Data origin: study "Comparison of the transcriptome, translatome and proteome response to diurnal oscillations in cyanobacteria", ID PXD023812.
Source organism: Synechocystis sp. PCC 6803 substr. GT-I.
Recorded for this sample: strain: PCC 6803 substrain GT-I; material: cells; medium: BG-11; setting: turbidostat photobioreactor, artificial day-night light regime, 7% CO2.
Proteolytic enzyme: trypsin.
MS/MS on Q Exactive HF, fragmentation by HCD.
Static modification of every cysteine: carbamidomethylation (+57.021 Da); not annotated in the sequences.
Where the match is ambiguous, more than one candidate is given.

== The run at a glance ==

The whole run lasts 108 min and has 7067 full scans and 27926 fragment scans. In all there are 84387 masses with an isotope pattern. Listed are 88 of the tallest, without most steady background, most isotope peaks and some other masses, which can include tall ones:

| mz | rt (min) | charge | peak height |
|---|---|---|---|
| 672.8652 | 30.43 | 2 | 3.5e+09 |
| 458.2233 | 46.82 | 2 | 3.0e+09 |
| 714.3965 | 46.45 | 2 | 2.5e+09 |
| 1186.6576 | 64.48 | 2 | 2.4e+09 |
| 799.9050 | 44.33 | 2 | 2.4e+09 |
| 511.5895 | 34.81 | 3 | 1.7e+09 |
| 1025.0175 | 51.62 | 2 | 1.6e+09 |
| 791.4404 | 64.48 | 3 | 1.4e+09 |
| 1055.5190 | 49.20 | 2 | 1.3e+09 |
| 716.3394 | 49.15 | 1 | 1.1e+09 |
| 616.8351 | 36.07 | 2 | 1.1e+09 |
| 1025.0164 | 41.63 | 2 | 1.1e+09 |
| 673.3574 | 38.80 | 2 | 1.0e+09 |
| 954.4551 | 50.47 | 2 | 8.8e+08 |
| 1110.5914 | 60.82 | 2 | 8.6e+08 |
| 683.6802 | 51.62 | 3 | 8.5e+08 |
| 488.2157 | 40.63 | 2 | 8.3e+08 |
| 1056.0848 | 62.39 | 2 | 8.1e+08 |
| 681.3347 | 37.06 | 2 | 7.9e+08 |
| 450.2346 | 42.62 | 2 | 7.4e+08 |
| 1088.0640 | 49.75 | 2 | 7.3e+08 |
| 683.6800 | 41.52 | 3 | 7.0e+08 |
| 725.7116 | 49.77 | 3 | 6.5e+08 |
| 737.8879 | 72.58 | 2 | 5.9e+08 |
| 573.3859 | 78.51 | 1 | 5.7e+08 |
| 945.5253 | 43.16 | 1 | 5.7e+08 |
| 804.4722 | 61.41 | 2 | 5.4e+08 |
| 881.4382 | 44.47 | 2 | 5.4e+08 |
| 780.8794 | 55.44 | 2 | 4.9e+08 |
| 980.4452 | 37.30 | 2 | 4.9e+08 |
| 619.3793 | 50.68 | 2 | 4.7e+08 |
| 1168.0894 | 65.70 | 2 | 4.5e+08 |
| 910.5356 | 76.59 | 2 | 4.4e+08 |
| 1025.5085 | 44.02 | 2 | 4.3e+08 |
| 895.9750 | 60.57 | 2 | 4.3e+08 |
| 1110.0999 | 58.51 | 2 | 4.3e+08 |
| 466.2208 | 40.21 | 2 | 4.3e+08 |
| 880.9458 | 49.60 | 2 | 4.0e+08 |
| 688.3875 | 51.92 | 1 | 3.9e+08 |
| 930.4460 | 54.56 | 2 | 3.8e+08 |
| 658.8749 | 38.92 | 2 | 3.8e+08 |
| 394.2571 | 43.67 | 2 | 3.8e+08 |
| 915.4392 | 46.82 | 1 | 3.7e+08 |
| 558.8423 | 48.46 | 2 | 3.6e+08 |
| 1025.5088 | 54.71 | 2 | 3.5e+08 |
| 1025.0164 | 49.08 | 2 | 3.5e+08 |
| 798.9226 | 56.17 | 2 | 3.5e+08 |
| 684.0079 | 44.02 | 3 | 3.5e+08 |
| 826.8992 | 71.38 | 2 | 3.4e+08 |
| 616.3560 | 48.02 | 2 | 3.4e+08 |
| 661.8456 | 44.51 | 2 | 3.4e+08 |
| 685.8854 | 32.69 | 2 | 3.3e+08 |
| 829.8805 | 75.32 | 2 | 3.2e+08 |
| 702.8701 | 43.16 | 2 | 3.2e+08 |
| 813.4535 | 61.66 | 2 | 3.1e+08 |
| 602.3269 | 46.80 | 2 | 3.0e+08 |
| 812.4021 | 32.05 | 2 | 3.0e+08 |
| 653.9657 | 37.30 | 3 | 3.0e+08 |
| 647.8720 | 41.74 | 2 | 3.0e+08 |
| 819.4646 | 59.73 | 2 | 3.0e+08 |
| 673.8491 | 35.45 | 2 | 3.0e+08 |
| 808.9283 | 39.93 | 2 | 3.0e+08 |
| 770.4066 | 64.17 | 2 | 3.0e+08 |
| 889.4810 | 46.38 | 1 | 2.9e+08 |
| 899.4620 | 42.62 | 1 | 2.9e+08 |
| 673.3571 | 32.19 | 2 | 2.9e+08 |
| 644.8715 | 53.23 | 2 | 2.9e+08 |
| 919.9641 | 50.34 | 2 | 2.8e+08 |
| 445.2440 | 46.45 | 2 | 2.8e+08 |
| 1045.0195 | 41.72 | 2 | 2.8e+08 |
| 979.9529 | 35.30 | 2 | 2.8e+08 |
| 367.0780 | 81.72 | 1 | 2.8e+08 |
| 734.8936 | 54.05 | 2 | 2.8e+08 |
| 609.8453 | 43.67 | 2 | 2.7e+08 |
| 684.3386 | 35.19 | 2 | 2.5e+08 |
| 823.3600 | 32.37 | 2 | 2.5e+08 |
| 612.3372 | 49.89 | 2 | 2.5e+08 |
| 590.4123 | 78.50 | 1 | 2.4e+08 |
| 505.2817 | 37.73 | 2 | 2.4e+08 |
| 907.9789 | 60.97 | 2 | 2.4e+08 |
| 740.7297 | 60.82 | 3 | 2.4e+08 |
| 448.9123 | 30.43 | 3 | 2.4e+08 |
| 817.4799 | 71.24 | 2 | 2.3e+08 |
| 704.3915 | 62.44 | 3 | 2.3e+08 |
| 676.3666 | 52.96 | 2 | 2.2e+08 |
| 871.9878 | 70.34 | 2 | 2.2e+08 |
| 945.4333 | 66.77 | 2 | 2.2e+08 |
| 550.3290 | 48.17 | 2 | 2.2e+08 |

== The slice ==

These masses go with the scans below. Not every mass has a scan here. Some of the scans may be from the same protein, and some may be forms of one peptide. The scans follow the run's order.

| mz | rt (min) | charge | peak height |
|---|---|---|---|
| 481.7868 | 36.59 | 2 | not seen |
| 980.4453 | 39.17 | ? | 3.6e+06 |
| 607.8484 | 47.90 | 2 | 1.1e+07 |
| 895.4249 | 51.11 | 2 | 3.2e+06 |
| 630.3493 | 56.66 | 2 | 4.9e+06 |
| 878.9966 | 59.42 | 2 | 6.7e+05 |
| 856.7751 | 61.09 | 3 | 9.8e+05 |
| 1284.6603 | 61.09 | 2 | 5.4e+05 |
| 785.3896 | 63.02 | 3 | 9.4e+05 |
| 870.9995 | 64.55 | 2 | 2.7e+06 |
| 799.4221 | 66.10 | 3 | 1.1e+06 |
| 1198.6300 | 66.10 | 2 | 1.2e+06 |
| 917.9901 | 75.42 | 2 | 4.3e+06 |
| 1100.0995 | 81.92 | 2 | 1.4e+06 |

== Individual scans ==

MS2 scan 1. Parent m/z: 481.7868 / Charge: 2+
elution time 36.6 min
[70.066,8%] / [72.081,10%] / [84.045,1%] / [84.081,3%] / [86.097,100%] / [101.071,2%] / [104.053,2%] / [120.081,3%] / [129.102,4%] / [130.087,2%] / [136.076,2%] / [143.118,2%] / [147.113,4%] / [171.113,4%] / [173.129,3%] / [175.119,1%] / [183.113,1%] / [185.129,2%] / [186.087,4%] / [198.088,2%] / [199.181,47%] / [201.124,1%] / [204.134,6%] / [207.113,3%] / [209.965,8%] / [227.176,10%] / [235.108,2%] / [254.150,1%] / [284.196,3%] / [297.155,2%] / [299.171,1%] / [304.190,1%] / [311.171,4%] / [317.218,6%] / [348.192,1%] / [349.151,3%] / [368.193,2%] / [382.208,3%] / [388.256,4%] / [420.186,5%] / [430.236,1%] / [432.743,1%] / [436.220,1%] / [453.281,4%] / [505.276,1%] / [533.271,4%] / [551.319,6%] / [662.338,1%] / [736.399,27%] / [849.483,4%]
Annotated peaks: y(1) = 147.11, y(2) = 204.13, y(3) = 317.22, y(4) = 388.26, y(5) = 551.32, y(7) = 736.40, y(8) = 849.48, b(2) = 227.18, b(3) = 284.20, y(1)-H2O = 129.10, y(1)-NH3 = 130.09, a(2) = 199.18, internal-LG-CO = 143.12, internal-LG = 171.11, internal-AL = 185.13, internal-GQ = 186.09, internal-YA-CO = 207.11, internal-YA = 235.11, internal-LGQ = 299.17, internal-YAL = 348.19, internal-GQY = 349.15, internal-GQYA = 420.19, Imm-Q-NH3 = 84.05, Imm-K-NH3 = 84.08, Imm-L/I = 86.10, Imm-Q = 101.07, Imm-Y = 136.08
Peptide matches:
1) LLGQYALGK	confident, 99%

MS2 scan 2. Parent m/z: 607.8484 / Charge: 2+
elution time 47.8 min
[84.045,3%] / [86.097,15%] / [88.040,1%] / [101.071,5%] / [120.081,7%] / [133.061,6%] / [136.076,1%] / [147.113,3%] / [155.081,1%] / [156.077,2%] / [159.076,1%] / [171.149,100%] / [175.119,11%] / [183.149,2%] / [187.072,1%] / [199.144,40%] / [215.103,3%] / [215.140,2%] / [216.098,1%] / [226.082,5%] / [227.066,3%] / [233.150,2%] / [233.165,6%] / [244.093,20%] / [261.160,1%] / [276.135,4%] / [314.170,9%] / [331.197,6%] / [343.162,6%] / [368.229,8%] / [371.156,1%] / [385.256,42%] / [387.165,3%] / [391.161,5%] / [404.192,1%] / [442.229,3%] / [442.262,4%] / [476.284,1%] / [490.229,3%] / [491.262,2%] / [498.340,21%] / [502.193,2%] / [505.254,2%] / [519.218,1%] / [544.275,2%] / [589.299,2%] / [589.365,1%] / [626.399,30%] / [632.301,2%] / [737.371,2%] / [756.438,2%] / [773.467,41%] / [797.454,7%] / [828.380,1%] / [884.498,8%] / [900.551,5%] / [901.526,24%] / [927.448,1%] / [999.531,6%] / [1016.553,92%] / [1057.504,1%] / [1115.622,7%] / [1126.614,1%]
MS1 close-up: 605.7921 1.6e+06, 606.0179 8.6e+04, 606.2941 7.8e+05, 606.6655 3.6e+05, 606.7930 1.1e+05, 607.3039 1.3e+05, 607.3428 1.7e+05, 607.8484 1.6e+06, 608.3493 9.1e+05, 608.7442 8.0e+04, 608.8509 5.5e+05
Annotated peaks: y(1) = 175.12, y(3) = 385.26, y(4) = 498.34, y(5) = 626.40, y(6) = 773.47, y(7) = 901.53, y(8) = 1016.55, y(9) = 1115.62, b(2) = 199.14, b(3) = 314.17, b(4) = 442.23, b(5) = 589.30, y(3)-NH3 = 368.23, y(6)-NH3 = 756.44, y(7)-NH3 = 884.50, y(8)-NH3 = 999.53, a(2) = 171.15, internal-VD = 215.10, internal-DQ-CO = 216.10, internal-DQ = 244.09, internal-QF = 276.14, internal-VDQ = 343.16, internal-DQF = 391.16, internal-QFQ = 404.19, internal-VDQF = 490.23, internal-DQFQ = 519.22, Imm-Q-NH3 = 84.05, Imm-L/I = 86.10, Imm-D = 88.04, Imm-Q = 101.07, Imm-F = 120.08
Peptide matches:
1) VVDQFQLPLR	confident, 99%

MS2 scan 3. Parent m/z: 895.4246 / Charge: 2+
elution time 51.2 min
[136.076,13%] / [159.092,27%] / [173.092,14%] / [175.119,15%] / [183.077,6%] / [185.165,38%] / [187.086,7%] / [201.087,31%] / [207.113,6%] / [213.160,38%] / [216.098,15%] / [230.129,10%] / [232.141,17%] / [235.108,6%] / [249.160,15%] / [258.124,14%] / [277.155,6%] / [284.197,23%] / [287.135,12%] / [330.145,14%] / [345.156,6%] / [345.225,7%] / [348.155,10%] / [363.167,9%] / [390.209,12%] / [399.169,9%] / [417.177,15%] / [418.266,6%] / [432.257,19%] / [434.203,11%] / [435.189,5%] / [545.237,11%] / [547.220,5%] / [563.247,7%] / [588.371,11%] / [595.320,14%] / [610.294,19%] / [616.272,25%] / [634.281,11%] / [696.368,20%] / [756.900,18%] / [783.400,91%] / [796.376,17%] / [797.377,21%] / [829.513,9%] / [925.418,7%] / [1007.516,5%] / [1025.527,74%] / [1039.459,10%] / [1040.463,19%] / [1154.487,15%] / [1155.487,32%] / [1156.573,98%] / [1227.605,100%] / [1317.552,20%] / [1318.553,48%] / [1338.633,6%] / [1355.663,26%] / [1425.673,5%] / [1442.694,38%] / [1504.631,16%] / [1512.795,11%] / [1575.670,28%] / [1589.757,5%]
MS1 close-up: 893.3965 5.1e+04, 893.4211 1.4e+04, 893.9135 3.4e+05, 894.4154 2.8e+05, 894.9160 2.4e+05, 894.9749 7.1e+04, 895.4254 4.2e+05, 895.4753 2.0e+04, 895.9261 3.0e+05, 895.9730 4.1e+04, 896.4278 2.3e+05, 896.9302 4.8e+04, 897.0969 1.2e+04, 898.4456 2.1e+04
Annotated peaks: y(1) = 175.12, y(2) = 232.14, y(3) = 345.23, y(4) = 432.26, y(5) = 595.32, y(6) = 696.37, y(7) = 783.40, y(9) = 1025.53, y(10) = 1156.57, y(11) = 1227.61, y(12) = 1355.66, y(13) = 1442.69, y(14) = 1589.76, b(2) = 201.09, b(3) = 348.16, b(4) = 435.19, b(5) = 563.25, b(6) = 634.28, y(9)-H2O = 1007.52, y(12)-NH3 = 1338.63, y(13)-NH3 = 1425.67, b(2)-H2O = 183.08, b(3)-H2O = 330.15, b(4)-H2O = 417.18, b(5)-H2O = 545.24, b(6)-H2O = 616.27, a(2) = 173.09, internal-FS-CO = 207.11, internal-SQ = 216.10, internal-FS = 235.11, internal-SQA = 287.14, internal-FSQ-H2O = 345.16, internal-FSQ = 363.17, internal-AFSQ = 434.20, Imm-Y = 136.08
Peptide matches:
1) EAFSQAMEISTYSLGR	confident, 99%
Another precursor seems to contribute: VIAWYDNEWGYSQR (2+, m/z 893.91): b(2) = 213.16, b(3) = 284.20, y(3) = 390.21, y(5) = 610.29, y(6) = 796.38, y(7) = 925.42, y(8) = 1039.46, y(9) = 1154.49, y(10) = 1317.55

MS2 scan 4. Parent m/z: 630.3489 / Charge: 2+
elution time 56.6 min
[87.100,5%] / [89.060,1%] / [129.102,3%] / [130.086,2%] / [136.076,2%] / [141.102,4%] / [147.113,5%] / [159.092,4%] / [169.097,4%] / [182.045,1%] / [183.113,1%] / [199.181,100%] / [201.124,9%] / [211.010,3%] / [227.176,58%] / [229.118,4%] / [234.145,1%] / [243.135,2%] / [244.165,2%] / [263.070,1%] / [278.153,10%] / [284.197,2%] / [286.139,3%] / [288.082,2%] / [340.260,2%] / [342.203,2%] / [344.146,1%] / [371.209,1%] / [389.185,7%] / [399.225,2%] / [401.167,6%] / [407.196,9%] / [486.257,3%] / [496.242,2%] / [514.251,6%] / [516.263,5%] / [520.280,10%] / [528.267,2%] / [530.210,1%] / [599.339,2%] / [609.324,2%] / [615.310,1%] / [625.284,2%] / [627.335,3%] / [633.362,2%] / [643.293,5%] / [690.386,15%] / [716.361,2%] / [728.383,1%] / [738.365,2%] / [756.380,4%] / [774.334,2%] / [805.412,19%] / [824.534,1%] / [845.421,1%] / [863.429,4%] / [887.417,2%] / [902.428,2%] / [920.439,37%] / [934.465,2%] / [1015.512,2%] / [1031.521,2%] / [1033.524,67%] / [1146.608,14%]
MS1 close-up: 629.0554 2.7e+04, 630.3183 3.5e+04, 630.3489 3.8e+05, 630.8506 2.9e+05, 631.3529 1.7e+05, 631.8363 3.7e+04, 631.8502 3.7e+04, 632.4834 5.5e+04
Annotated peaks: y(1) = 147.11, y(2) = 278.15, y(3) = 407.20, y(4) = 520.28, y(5) = 633.36, y(6) = 690.39, y(7) = 805.41, y(8) = 920.44, y(9) = 1033.52, y(10) = 1146.61, b(2) = 227.18, b(3) = 340.26, b(6) = 627.34, y(1)-H2O = 129.10, y(1)-NH3 = 130.09, y(3)-H2O = 389.19, y(8)-H2O = 902.43, y(9)-H2O = 1015.51, b(6)-H2O = 609.32, a(2) = 199.18, a(6) = 599.34, internal-LD-CO = 201.12, internal-LD = 229.12, internal-LE = 243.14, internal-GLL = 284.20, internal-DGL = 286.14, internal-DDG = 288.08, internal-LLD = 342.20, internal-LDD = 344.15, internal-DGLL = 399.23, internal-LDDG = 401.17
Peptide matches:
1) ILLDDGLLEMK	confident, 99%

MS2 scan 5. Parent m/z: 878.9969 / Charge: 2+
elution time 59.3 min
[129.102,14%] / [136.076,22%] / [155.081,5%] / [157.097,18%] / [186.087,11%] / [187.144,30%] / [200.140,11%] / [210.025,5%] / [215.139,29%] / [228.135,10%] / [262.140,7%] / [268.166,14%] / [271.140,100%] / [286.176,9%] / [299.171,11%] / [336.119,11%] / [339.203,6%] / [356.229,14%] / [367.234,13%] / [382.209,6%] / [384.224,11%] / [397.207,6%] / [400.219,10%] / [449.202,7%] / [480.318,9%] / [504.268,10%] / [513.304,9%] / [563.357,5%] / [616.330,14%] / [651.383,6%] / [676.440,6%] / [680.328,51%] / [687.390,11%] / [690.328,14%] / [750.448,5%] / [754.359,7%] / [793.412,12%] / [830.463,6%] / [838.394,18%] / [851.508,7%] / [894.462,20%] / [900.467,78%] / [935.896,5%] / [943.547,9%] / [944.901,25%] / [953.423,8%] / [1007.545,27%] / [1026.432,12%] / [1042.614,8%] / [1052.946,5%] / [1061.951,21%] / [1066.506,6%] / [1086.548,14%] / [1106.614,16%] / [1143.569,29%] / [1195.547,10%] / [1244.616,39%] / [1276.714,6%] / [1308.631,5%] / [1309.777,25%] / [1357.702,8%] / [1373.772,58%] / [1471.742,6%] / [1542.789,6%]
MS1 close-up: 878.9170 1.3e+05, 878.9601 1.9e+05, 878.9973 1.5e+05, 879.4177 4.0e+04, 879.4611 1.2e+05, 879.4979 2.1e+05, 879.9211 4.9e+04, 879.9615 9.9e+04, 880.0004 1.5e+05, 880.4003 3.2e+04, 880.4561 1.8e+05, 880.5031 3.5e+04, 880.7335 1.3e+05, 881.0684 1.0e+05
Annotated peaks: y(6) = 680.33, y(7) = 793.41, y(8) = 894.46, y(9) = 1007.55, y(10) = 1106.61, y(12) = 1276.71, y(13) = 1373.77, y(13)²⁺ = 687.39, b(2) = 157.10, b(3) = 271.14, b(4) = 384.22, b(7) = 651.38, b(8) = 750.45, y(6)-CH4SO = 616.33, y(8)-CH4SO = 830.46, y(9)-CH4SO = 943.55, y(10)-CH4SO = 1042.61, y(13)-CH4SO = 1309.78, a(2) = 129.10, a(4) = 356.23, internal-LPG = 268.17, internal-PGLV = 367.23, internal-NLPG = 382.21, internal-PGLVL = 480.32
Peptide matches:
1) GVNLPGLVLTLPSM[Oxidation]TTK	confident, 99%
Another precursor seems to contribute: TLANLTGWPLGEIEDK (2+, m/z 878.96): b(2) = 215.14, y(2) = 262.14, b(3) = 286.18, b(4) = 400.22, y(4) = 504.27, b(5) = 513.30, y(6) = 690.33, y(8) = 900.47, y(9) = 1086.55, y(10) = 1143.57, y(11) = 1244.62, y(12) = 1357.70, y(13) = 1471.74, y(14) = 1542.79

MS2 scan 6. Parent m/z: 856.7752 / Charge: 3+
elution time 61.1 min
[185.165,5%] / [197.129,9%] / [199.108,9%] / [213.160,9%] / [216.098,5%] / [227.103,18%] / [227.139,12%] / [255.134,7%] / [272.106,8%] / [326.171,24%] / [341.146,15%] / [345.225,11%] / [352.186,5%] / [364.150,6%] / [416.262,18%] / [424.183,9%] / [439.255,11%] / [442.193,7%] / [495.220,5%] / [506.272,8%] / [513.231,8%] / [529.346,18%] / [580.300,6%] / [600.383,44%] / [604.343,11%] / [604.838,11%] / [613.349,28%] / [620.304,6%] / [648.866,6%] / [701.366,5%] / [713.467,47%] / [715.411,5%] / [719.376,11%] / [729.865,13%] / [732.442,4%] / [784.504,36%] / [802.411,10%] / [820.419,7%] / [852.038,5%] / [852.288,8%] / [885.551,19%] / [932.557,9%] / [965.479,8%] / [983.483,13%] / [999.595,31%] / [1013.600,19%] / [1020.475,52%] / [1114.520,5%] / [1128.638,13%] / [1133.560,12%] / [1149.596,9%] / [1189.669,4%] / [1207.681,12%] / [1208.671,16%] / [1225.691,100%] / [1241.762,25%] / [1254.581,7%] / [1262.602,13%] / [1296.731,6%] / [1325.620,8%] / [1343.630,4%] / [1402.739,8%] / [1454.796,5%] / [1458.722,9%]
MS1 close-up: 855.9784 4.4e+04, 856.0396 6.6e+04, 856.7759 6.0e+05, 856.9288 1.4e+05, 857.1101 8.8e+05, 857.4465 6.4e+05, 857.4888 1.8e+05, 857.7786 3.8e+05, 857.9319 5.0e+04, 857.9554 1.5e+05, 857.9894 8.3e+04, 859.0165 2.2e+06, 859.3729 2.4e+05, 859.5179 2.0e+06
Annotated peaks: y(3) = 345.23, y(4) = 416.26, y(5) = 529.35, y(6) = 600.38, y(7) = 713.47, y(8) = 784.50, y(9) = 885.55, y(10) = 999.60, y(11) = 1128.64, y(12) = 1225.69, y(12)²⁺ = 613.35, y(13) = 1296.73, y(13)²⁺ = 648.87, y(15) = 1454.80, b(6) = 620.30, b(7) = 719.38, b(8) = 820.42, b(9) = 983.48, b(10) = 1114.52, b(13) = 1343.63, y(12)-H2O = 1207.68, y(12)-NH3 = 1208.67, y(12)-H2O²⁺ = 604.34, y(12)-NH3²⁺ = 604.84, b(7)-H2O = 701.37, b(8)-H2O = 802.41, b(9)-H2O = 965.48, b(12)-H2O = 1254.58, b(13)-H2O = 1325.62, internal-PE-CO = 199.11, internal-SQ = 216.10, internal-PE = 227.10, internal-PEN = 341.15, internal-PENT = 442.19, internal-PENTA = 513.23
Peptide matches:
1) LGSSQFVTYMGTAPENTAIAIAGLR	confident, 99%

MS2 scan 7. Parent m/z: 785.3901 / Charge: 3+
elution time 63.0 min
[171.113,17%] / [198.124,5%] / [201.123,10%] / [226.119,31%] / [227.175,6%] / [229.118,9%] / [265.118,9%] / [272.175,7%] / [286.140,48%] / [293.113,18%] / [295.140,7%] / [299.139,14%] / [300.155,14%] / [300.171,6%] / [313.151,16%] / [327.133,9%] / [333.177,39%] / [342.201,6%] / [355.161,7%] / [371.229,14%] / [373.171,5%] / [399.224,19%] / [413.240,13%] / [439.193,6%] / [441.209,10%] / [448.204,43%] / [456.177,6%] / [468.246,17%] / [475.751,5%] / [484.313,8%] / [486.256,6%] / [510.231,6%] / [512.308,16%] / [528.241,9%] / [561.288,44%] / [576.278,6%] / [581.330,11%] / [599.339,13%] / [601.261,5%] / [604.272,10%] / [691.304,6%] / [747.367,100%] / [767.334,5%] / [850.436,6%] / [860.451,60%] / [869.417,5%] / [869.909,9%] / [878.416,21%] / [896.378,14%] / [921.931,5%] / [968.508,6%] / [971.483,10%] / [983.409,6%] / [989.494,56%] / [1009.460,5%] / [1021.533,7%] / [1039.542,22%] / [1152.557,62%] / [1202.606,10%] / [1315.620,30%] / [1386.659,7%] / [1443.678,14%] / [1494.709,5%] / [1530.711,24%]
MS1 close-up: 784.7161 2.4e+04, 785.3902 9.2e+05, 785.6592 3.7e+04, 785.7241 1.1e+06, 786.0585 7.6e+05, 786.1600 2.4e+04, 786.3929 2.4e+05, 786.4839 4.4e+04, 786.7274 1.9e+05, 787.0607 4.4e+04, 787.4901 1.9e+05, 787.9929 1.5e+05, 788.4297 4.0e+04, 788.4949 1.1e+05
Annotated peaks: y(3) = 333.18, y(4) = 448.20, y(5) = 561.29, y(6) = 747.37, y(7) = 860.45, y(8) = 989.49, y(9) = 1152.56, y(10) = 1315.62, y(11) = 1386.66, y(12) = 1443.68, y(13) = 1530.71, y(15)²⁺ = 878.42, y(16)²⁺ = 921.93, b(2) = 171.11, b(3) = 286.14, b(4) = 399.22, b(5) = 512.31, b(6) = 599.34, b(10) = 968.51, b(11) = 1039.54, b(12) = 1202.61, b(14) = 1494.71, y(8)-H2O = 971.48, y(15)-H2O²⁺ = 869.42, y(15)-NH3²⁺ = 869.91, b(6)-H2O = 581.33, b(11)-H2O = 1021.53, a(4) = 371.23, a(5) = 484.31, internal-PQ-CO = 198.12, internal-LS = 201.12, internal-PQ = 226.12, internal-LL = 227.18, internal-DL = 229.12, internal-YE-CO = 265.12, internal-IW-CO = 272.18, internal-YE = 293.11, internal-SPQ-H2O = 295.14, internal-YY-CO = 299.14, internal-ADL = 300.16, internal-IW = 300.17, internal-SPQ = 313.15, internal-YY = 327.13, internal-DLL = 342.20, internal-ADLL = 413.24, internal-PQSGA = 441.21, internal-YYE = 456.18, internal-PQSGAY = 604.27
Peptide matches:
1) VADLLSPQSGAYYEIWLDGEK	confident, 99%

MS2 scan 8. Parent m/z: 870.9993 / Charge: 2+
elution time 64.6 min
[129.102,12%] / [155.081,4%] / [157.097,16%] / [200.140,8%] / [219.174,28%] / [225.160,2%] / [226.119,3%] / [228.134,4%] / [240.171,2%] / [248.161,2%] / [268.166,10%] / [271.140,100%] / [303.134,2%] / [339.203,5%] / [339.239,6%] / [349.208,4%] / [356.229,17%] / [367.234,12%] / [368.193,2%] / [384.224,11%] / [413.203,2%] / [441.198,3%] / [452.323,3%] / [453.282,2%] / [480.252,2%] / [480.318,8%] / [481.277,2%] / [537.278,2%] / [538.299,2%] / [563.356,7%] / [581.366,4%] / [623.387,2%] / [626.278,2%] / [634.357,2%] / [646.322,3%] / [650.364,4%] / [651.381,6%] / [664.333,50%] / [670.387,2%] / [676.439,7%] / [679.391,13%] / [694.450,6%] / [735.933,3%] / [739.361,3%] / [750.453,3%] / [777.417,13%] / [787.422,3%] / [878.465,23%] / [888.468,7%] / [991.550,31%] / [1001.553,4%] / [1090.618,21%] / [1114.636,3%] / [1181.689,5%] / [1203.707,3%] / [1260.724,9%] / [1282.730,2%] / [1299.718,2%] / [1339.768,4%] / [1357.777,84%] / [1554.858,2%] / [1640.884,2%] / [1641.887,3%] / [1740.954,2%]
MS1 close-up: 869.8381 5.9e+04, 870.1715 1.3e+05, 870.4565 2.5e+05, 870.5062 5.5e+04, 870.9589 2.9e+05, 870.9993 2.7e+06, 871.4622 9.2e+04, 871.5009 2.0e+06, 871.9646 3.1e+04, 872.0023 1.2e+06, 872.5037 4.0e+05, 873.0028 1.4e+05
Compared with scan 5, this peptide measures about 16.00 Da lighter. Recurring here: scan 5's b(2), b(3), b(4), b(7) and b(8). Moved by the same mass: that scan's y(6) to 664.33, y(7) to 777.42, y(8) to 878.47, y(9) to 991.55, y(10) to 1090.62.
Annotated peaks: y(2) = 248.16, y(3) = 349.21, y(4) = 480.25, y(6) = 664.33, y(7) = 777.42, y(8) = 878.47, y(9) = 991.55, y(10) = 1090.62, y(11) = 1203.71, y(12) = 1260.72, y(13) = 1357.78, y(13)²⁺ = 679.39, y(14)²⁺ = 735.93, b(2) = 157.10, b(3) = 271.14, b(4) = 384.22, b(5) = 481.28, b(6) = 538.30, b(7) = 651.38, b(8) = 750.45, y(6)-H2O = 646.32, y(13)-H2O = 1339.77, y(13)-H2O²⁺ = 670.39, b(7)-NH3 = 634.36, a(2) = 129.10, a(4) = 356.23, a(5) = 453.28, a(7) = 623.39, internal-PG = 155.08, internal-NL-CO = 200.14, internal-NL = 228.13, internal-LPG = 268.17, internal-PGLV = 367.23, internal-PGLVL = 480.32, internal-PGLVLT = 581.37
Peptide matches:
1) GVNLPGLVLTLPSMTTK	confident, 99%

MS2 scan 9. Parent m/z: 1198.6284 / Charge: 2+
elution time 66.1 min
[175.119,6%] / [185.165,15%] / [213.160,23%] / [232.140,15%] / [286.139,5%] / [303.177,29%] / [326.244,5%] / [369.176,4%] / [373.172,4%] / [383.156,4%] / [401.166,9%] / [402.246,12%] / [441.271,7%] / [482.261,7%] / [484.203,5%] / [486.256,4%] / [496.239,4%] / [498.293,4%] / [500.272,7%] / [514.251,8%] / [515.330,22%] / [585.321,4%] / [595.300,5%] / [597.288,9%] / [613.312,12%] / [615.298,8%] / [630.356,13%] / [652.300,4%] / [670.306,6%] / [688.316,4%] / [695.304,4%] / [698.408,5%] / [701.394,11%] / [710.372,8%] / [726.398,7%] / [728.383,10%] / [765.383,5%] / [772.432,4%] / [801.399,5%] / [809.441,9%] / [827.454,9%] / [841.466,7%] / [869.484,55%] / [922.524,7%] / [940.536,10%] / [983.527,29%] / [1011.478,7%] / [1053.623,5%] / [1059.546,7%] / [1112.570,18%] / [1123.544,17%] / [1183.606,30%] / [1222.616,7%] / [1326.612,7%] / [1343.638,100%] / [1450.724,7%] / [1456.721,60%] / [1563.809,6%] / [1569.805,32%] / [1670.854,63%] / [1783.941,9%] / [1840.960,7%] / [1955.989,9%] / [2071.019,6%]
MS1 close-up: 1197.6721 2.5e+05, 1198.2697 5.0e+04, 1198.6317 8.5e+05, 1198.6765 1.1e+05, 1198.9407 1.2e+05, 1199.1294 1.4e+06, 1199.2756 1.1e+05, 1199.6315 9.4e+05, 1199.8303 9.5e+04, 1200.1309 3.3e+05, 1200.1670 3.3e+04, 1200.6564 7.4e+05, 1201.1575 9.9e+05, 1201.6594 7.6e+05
Annotated peaks: y(1) = 175.12, y(2) = 232.14, y(3) = 303.18, y(4) = 402.25, y(5) = 515.33, y(6) = 630.36, y(7) = 701.39, y(8) = 772.43, y(9) = 869.48, y(10) = 983.53, y(11) = 1112.57, y(12) = 1183.61, y(13) = 1343.64, y(14) = 1456.72, y(15) = 1569.81, y(16) = 1670.85, y(17) = 1783.94, y(18) = 1840.96, y(19) = 1955.99, y(20) = 2071.02, b(2) = 213.16, b(3) = 326.24, b(4) = 441.27, b(7) = 726.40, b(8) = 827.45, b(9) = 940.54, b(10) = 1053.62, y(13)-NH3 = 1326.61, b(8)-H2O = 809.44, b(9)-H2O = 922.52, a(2) = 185.17, a(7) = 698.41, internal-N[Deamidated]GI = 286.14, internal-LDN[Deamidated]G = 401.17
Peptide matches:
1) LVLDN[Deamidated]GITLICAENPAADLVAGR	confident, 99%

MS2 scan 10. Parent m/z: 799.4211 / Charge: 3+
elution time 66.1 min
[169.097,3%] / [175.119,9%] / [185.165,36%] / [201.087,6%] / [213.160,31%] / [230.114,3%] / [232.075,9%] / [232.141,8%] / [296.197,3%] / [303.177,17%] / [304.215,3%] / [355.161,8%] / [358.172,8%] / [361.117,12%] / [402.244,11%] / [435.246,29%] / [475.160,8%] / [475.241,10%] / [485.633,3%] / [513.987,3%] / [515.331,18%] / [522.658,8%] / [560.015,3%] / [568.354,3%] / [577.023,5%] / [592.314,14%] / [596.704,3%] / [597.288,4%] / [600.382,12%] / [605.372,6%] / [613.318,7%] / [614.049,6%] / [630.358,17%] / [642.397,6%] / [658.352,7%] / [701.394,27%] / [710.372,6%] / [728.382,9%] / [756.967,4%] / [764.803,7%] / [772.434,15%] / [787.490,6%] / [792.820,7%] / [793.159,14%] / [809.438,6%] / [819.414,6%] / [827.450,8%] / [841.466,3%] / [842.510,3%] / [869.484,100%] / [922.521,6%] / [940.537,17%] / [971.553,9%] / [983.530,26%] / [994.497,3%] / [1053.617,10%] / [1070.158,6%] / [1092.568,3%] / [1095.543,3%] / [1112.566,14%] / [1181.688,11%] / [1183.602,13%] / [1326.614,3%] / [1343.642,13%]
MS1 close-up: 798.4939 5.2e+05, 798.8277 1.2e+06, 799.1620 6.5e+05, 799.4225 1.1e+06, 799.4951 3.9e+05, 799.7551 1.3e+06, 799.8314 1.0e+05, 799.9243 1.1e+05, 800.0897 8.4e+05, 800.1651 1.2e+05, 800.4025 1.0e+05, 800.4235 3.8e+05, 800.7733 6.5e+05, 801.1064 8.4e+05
Same neutral mass as scan 9, in a different charge state and at about the same time. The peaks in common include that scan's y(6), y(7), y(8), y(9), y(10), y(11), y(12) and y(13).
Annotated peaks: y(1) = 175.12, y(2) = 232.14, y(3) = 303.18, y(4) = 402.24, y(5) = 515.33, y(6) = 630.36, y(7) = 701.39, y(8) = 772.43, y(9) = 869.48, y(9)²⁺ = 435.25, y(10) = 983.53, y(11) = 1112.57, y(12) = 1183.60, y(13) = 1343.64, b(2) = 213.16, b(6) = 613.32, b(8) = 827.45, b(9) = 940.54, b(10) = 1053.62, y(11)-NH3 = 1095.54, y(13)-NH3 = 1326.61, b(8)-H2O = 809.44, b(9)-H2O = 922.52, a(2) = 185.17, internal-PA = 169.10, internal-AE = 201.09, internal-CA = 232.08, internal-PAAD = 355.16, internal-CAE = 361.12, internal-CAEN = 475.16
Peptide matches:
1) LVLDN[Deamidated]GITLICAENPAADLVAGR	probable, 95%

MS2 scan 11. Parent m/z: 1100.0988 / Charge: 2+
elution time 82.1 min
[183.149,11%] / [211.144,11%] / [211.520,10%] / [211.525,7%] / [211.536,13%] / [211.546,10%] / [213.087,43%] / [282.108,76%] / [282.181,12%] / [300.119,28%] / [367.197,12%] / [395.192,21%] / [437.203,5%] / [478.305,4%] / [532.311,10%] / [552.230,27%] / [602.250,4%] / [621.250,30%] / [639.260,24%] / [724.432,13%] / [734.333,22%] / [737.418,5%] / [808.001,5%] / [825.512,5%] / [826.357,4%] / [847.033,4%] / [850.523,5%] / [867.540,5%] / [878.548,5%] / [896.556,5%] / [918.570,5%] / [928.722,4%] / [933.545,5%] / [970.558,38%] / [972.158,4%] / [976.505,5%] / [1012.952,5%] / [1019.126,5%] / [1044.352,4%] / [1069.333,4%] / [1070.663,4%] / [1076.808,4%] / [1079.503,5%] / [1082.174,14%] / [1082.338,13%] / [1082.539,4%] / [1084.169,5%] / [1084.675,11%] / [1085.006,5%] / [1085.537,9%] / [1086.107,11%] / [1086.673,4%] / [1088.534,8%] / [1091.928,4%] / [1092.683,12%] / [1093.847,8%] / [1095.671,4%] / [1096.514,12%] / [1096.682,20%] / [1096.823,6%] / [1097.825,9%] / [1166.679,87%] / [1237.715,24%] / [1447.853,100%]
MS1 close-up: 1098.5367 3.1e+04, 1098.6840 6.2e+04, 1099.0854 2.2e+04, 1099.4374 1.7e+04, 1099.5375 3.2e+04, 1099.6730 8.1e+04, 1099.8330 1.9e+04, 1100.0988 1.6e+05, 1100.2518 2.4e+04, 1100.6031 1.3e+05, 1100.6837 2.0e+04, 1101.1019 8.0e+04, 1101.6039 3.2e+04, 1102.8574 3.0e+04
Annotated peaks: y(5) = 532.31, y(9) = 970.56, y(11) = 1166.68, y(12) = 1237.72, y(14) = 1447.85, y(14)²⁺ = 724.43, b(4) = 437.20, b(5) = 552.23, b(6) = 639.26, b(6)-H2O = 621.25, b(7)-H2O = 734.33, internal-LP-CO = 183.15, internal-LP = 211.14, internal-PD = 213.09, internal-PDS-H2O = 282.11, internal-PLA = 282.18, internal-PDS = 300.12, internal-PLAPV = 478.31
Peptide matches:
1) [Gln->pyro-Glu]-QDLPDSLPLAPVPDLIAQVSK	probable, 90%

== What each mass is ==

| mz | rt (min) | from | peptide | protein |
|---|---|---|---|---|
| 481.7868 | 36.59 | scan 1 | LLGQYALGK | Processing protease (P73669) |
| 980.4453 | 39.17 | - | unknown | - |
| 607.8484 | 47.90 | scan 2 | VVDQFQLPLR | sir |
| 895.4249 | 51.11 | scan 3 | EAFSQAMEISTYSLGR | fabI |
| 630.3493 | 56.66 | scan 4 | ILLDDGLLEMK | pyk1 |
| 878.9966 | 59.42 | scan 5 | GVNLPGLVLTLPSM[Oxidation]TTK | pyk1 |
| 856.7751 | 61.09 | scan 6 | LGSSQFVTYMGTAPENTAIAIAGLR | Processing protease (P73669) |
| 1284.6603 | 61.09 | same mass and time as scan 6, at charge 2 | LGSSQFVTYMGTAPENTAIAIAGLR | Processing protease (P73669) |
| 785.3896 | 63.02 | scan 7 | VADLLSPQSGAYYEIWLDGEK | sir |
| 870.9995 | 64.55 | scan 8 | GVNLPGLVLTLPSMTTK | pyk1 |
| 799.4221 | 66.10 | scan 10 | LVLDN[Deamidated]GITLICAENPAADLVAGR | Processing protease (P73669) |
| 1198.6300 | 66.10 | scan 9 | LVLDN[Deamidated]GITLICAENPAADLVAGR | Processing protease (P73669) |
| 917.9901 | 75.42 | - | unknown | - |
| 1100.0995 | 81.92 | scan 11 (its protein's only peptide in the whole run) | [Gln->pyro-Glu]-QDLPDSLPLAPVPDLIAQVSK | coaBC (rests on one peptide) |

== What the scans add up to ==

- Scans 1, 6, 9 and 10: 3 peptides of Processing protease (sll2009, P73669). These scans cover residues 10-32, 301-325 and 348-356 of its 435 residues.
- Scans 2 and 7: 2 peptides of Sulfite reductase [ferredoxin] (sir, P72854). These scans cover residues 169-189 and 396-405 of its 635 residues.
- Scans 4, 5 and 8: 2 peptides of Pyruvate kinase 1 (pyk1, Q55863). These scans cover residues 136-146 and 170-186 of its 483 residues.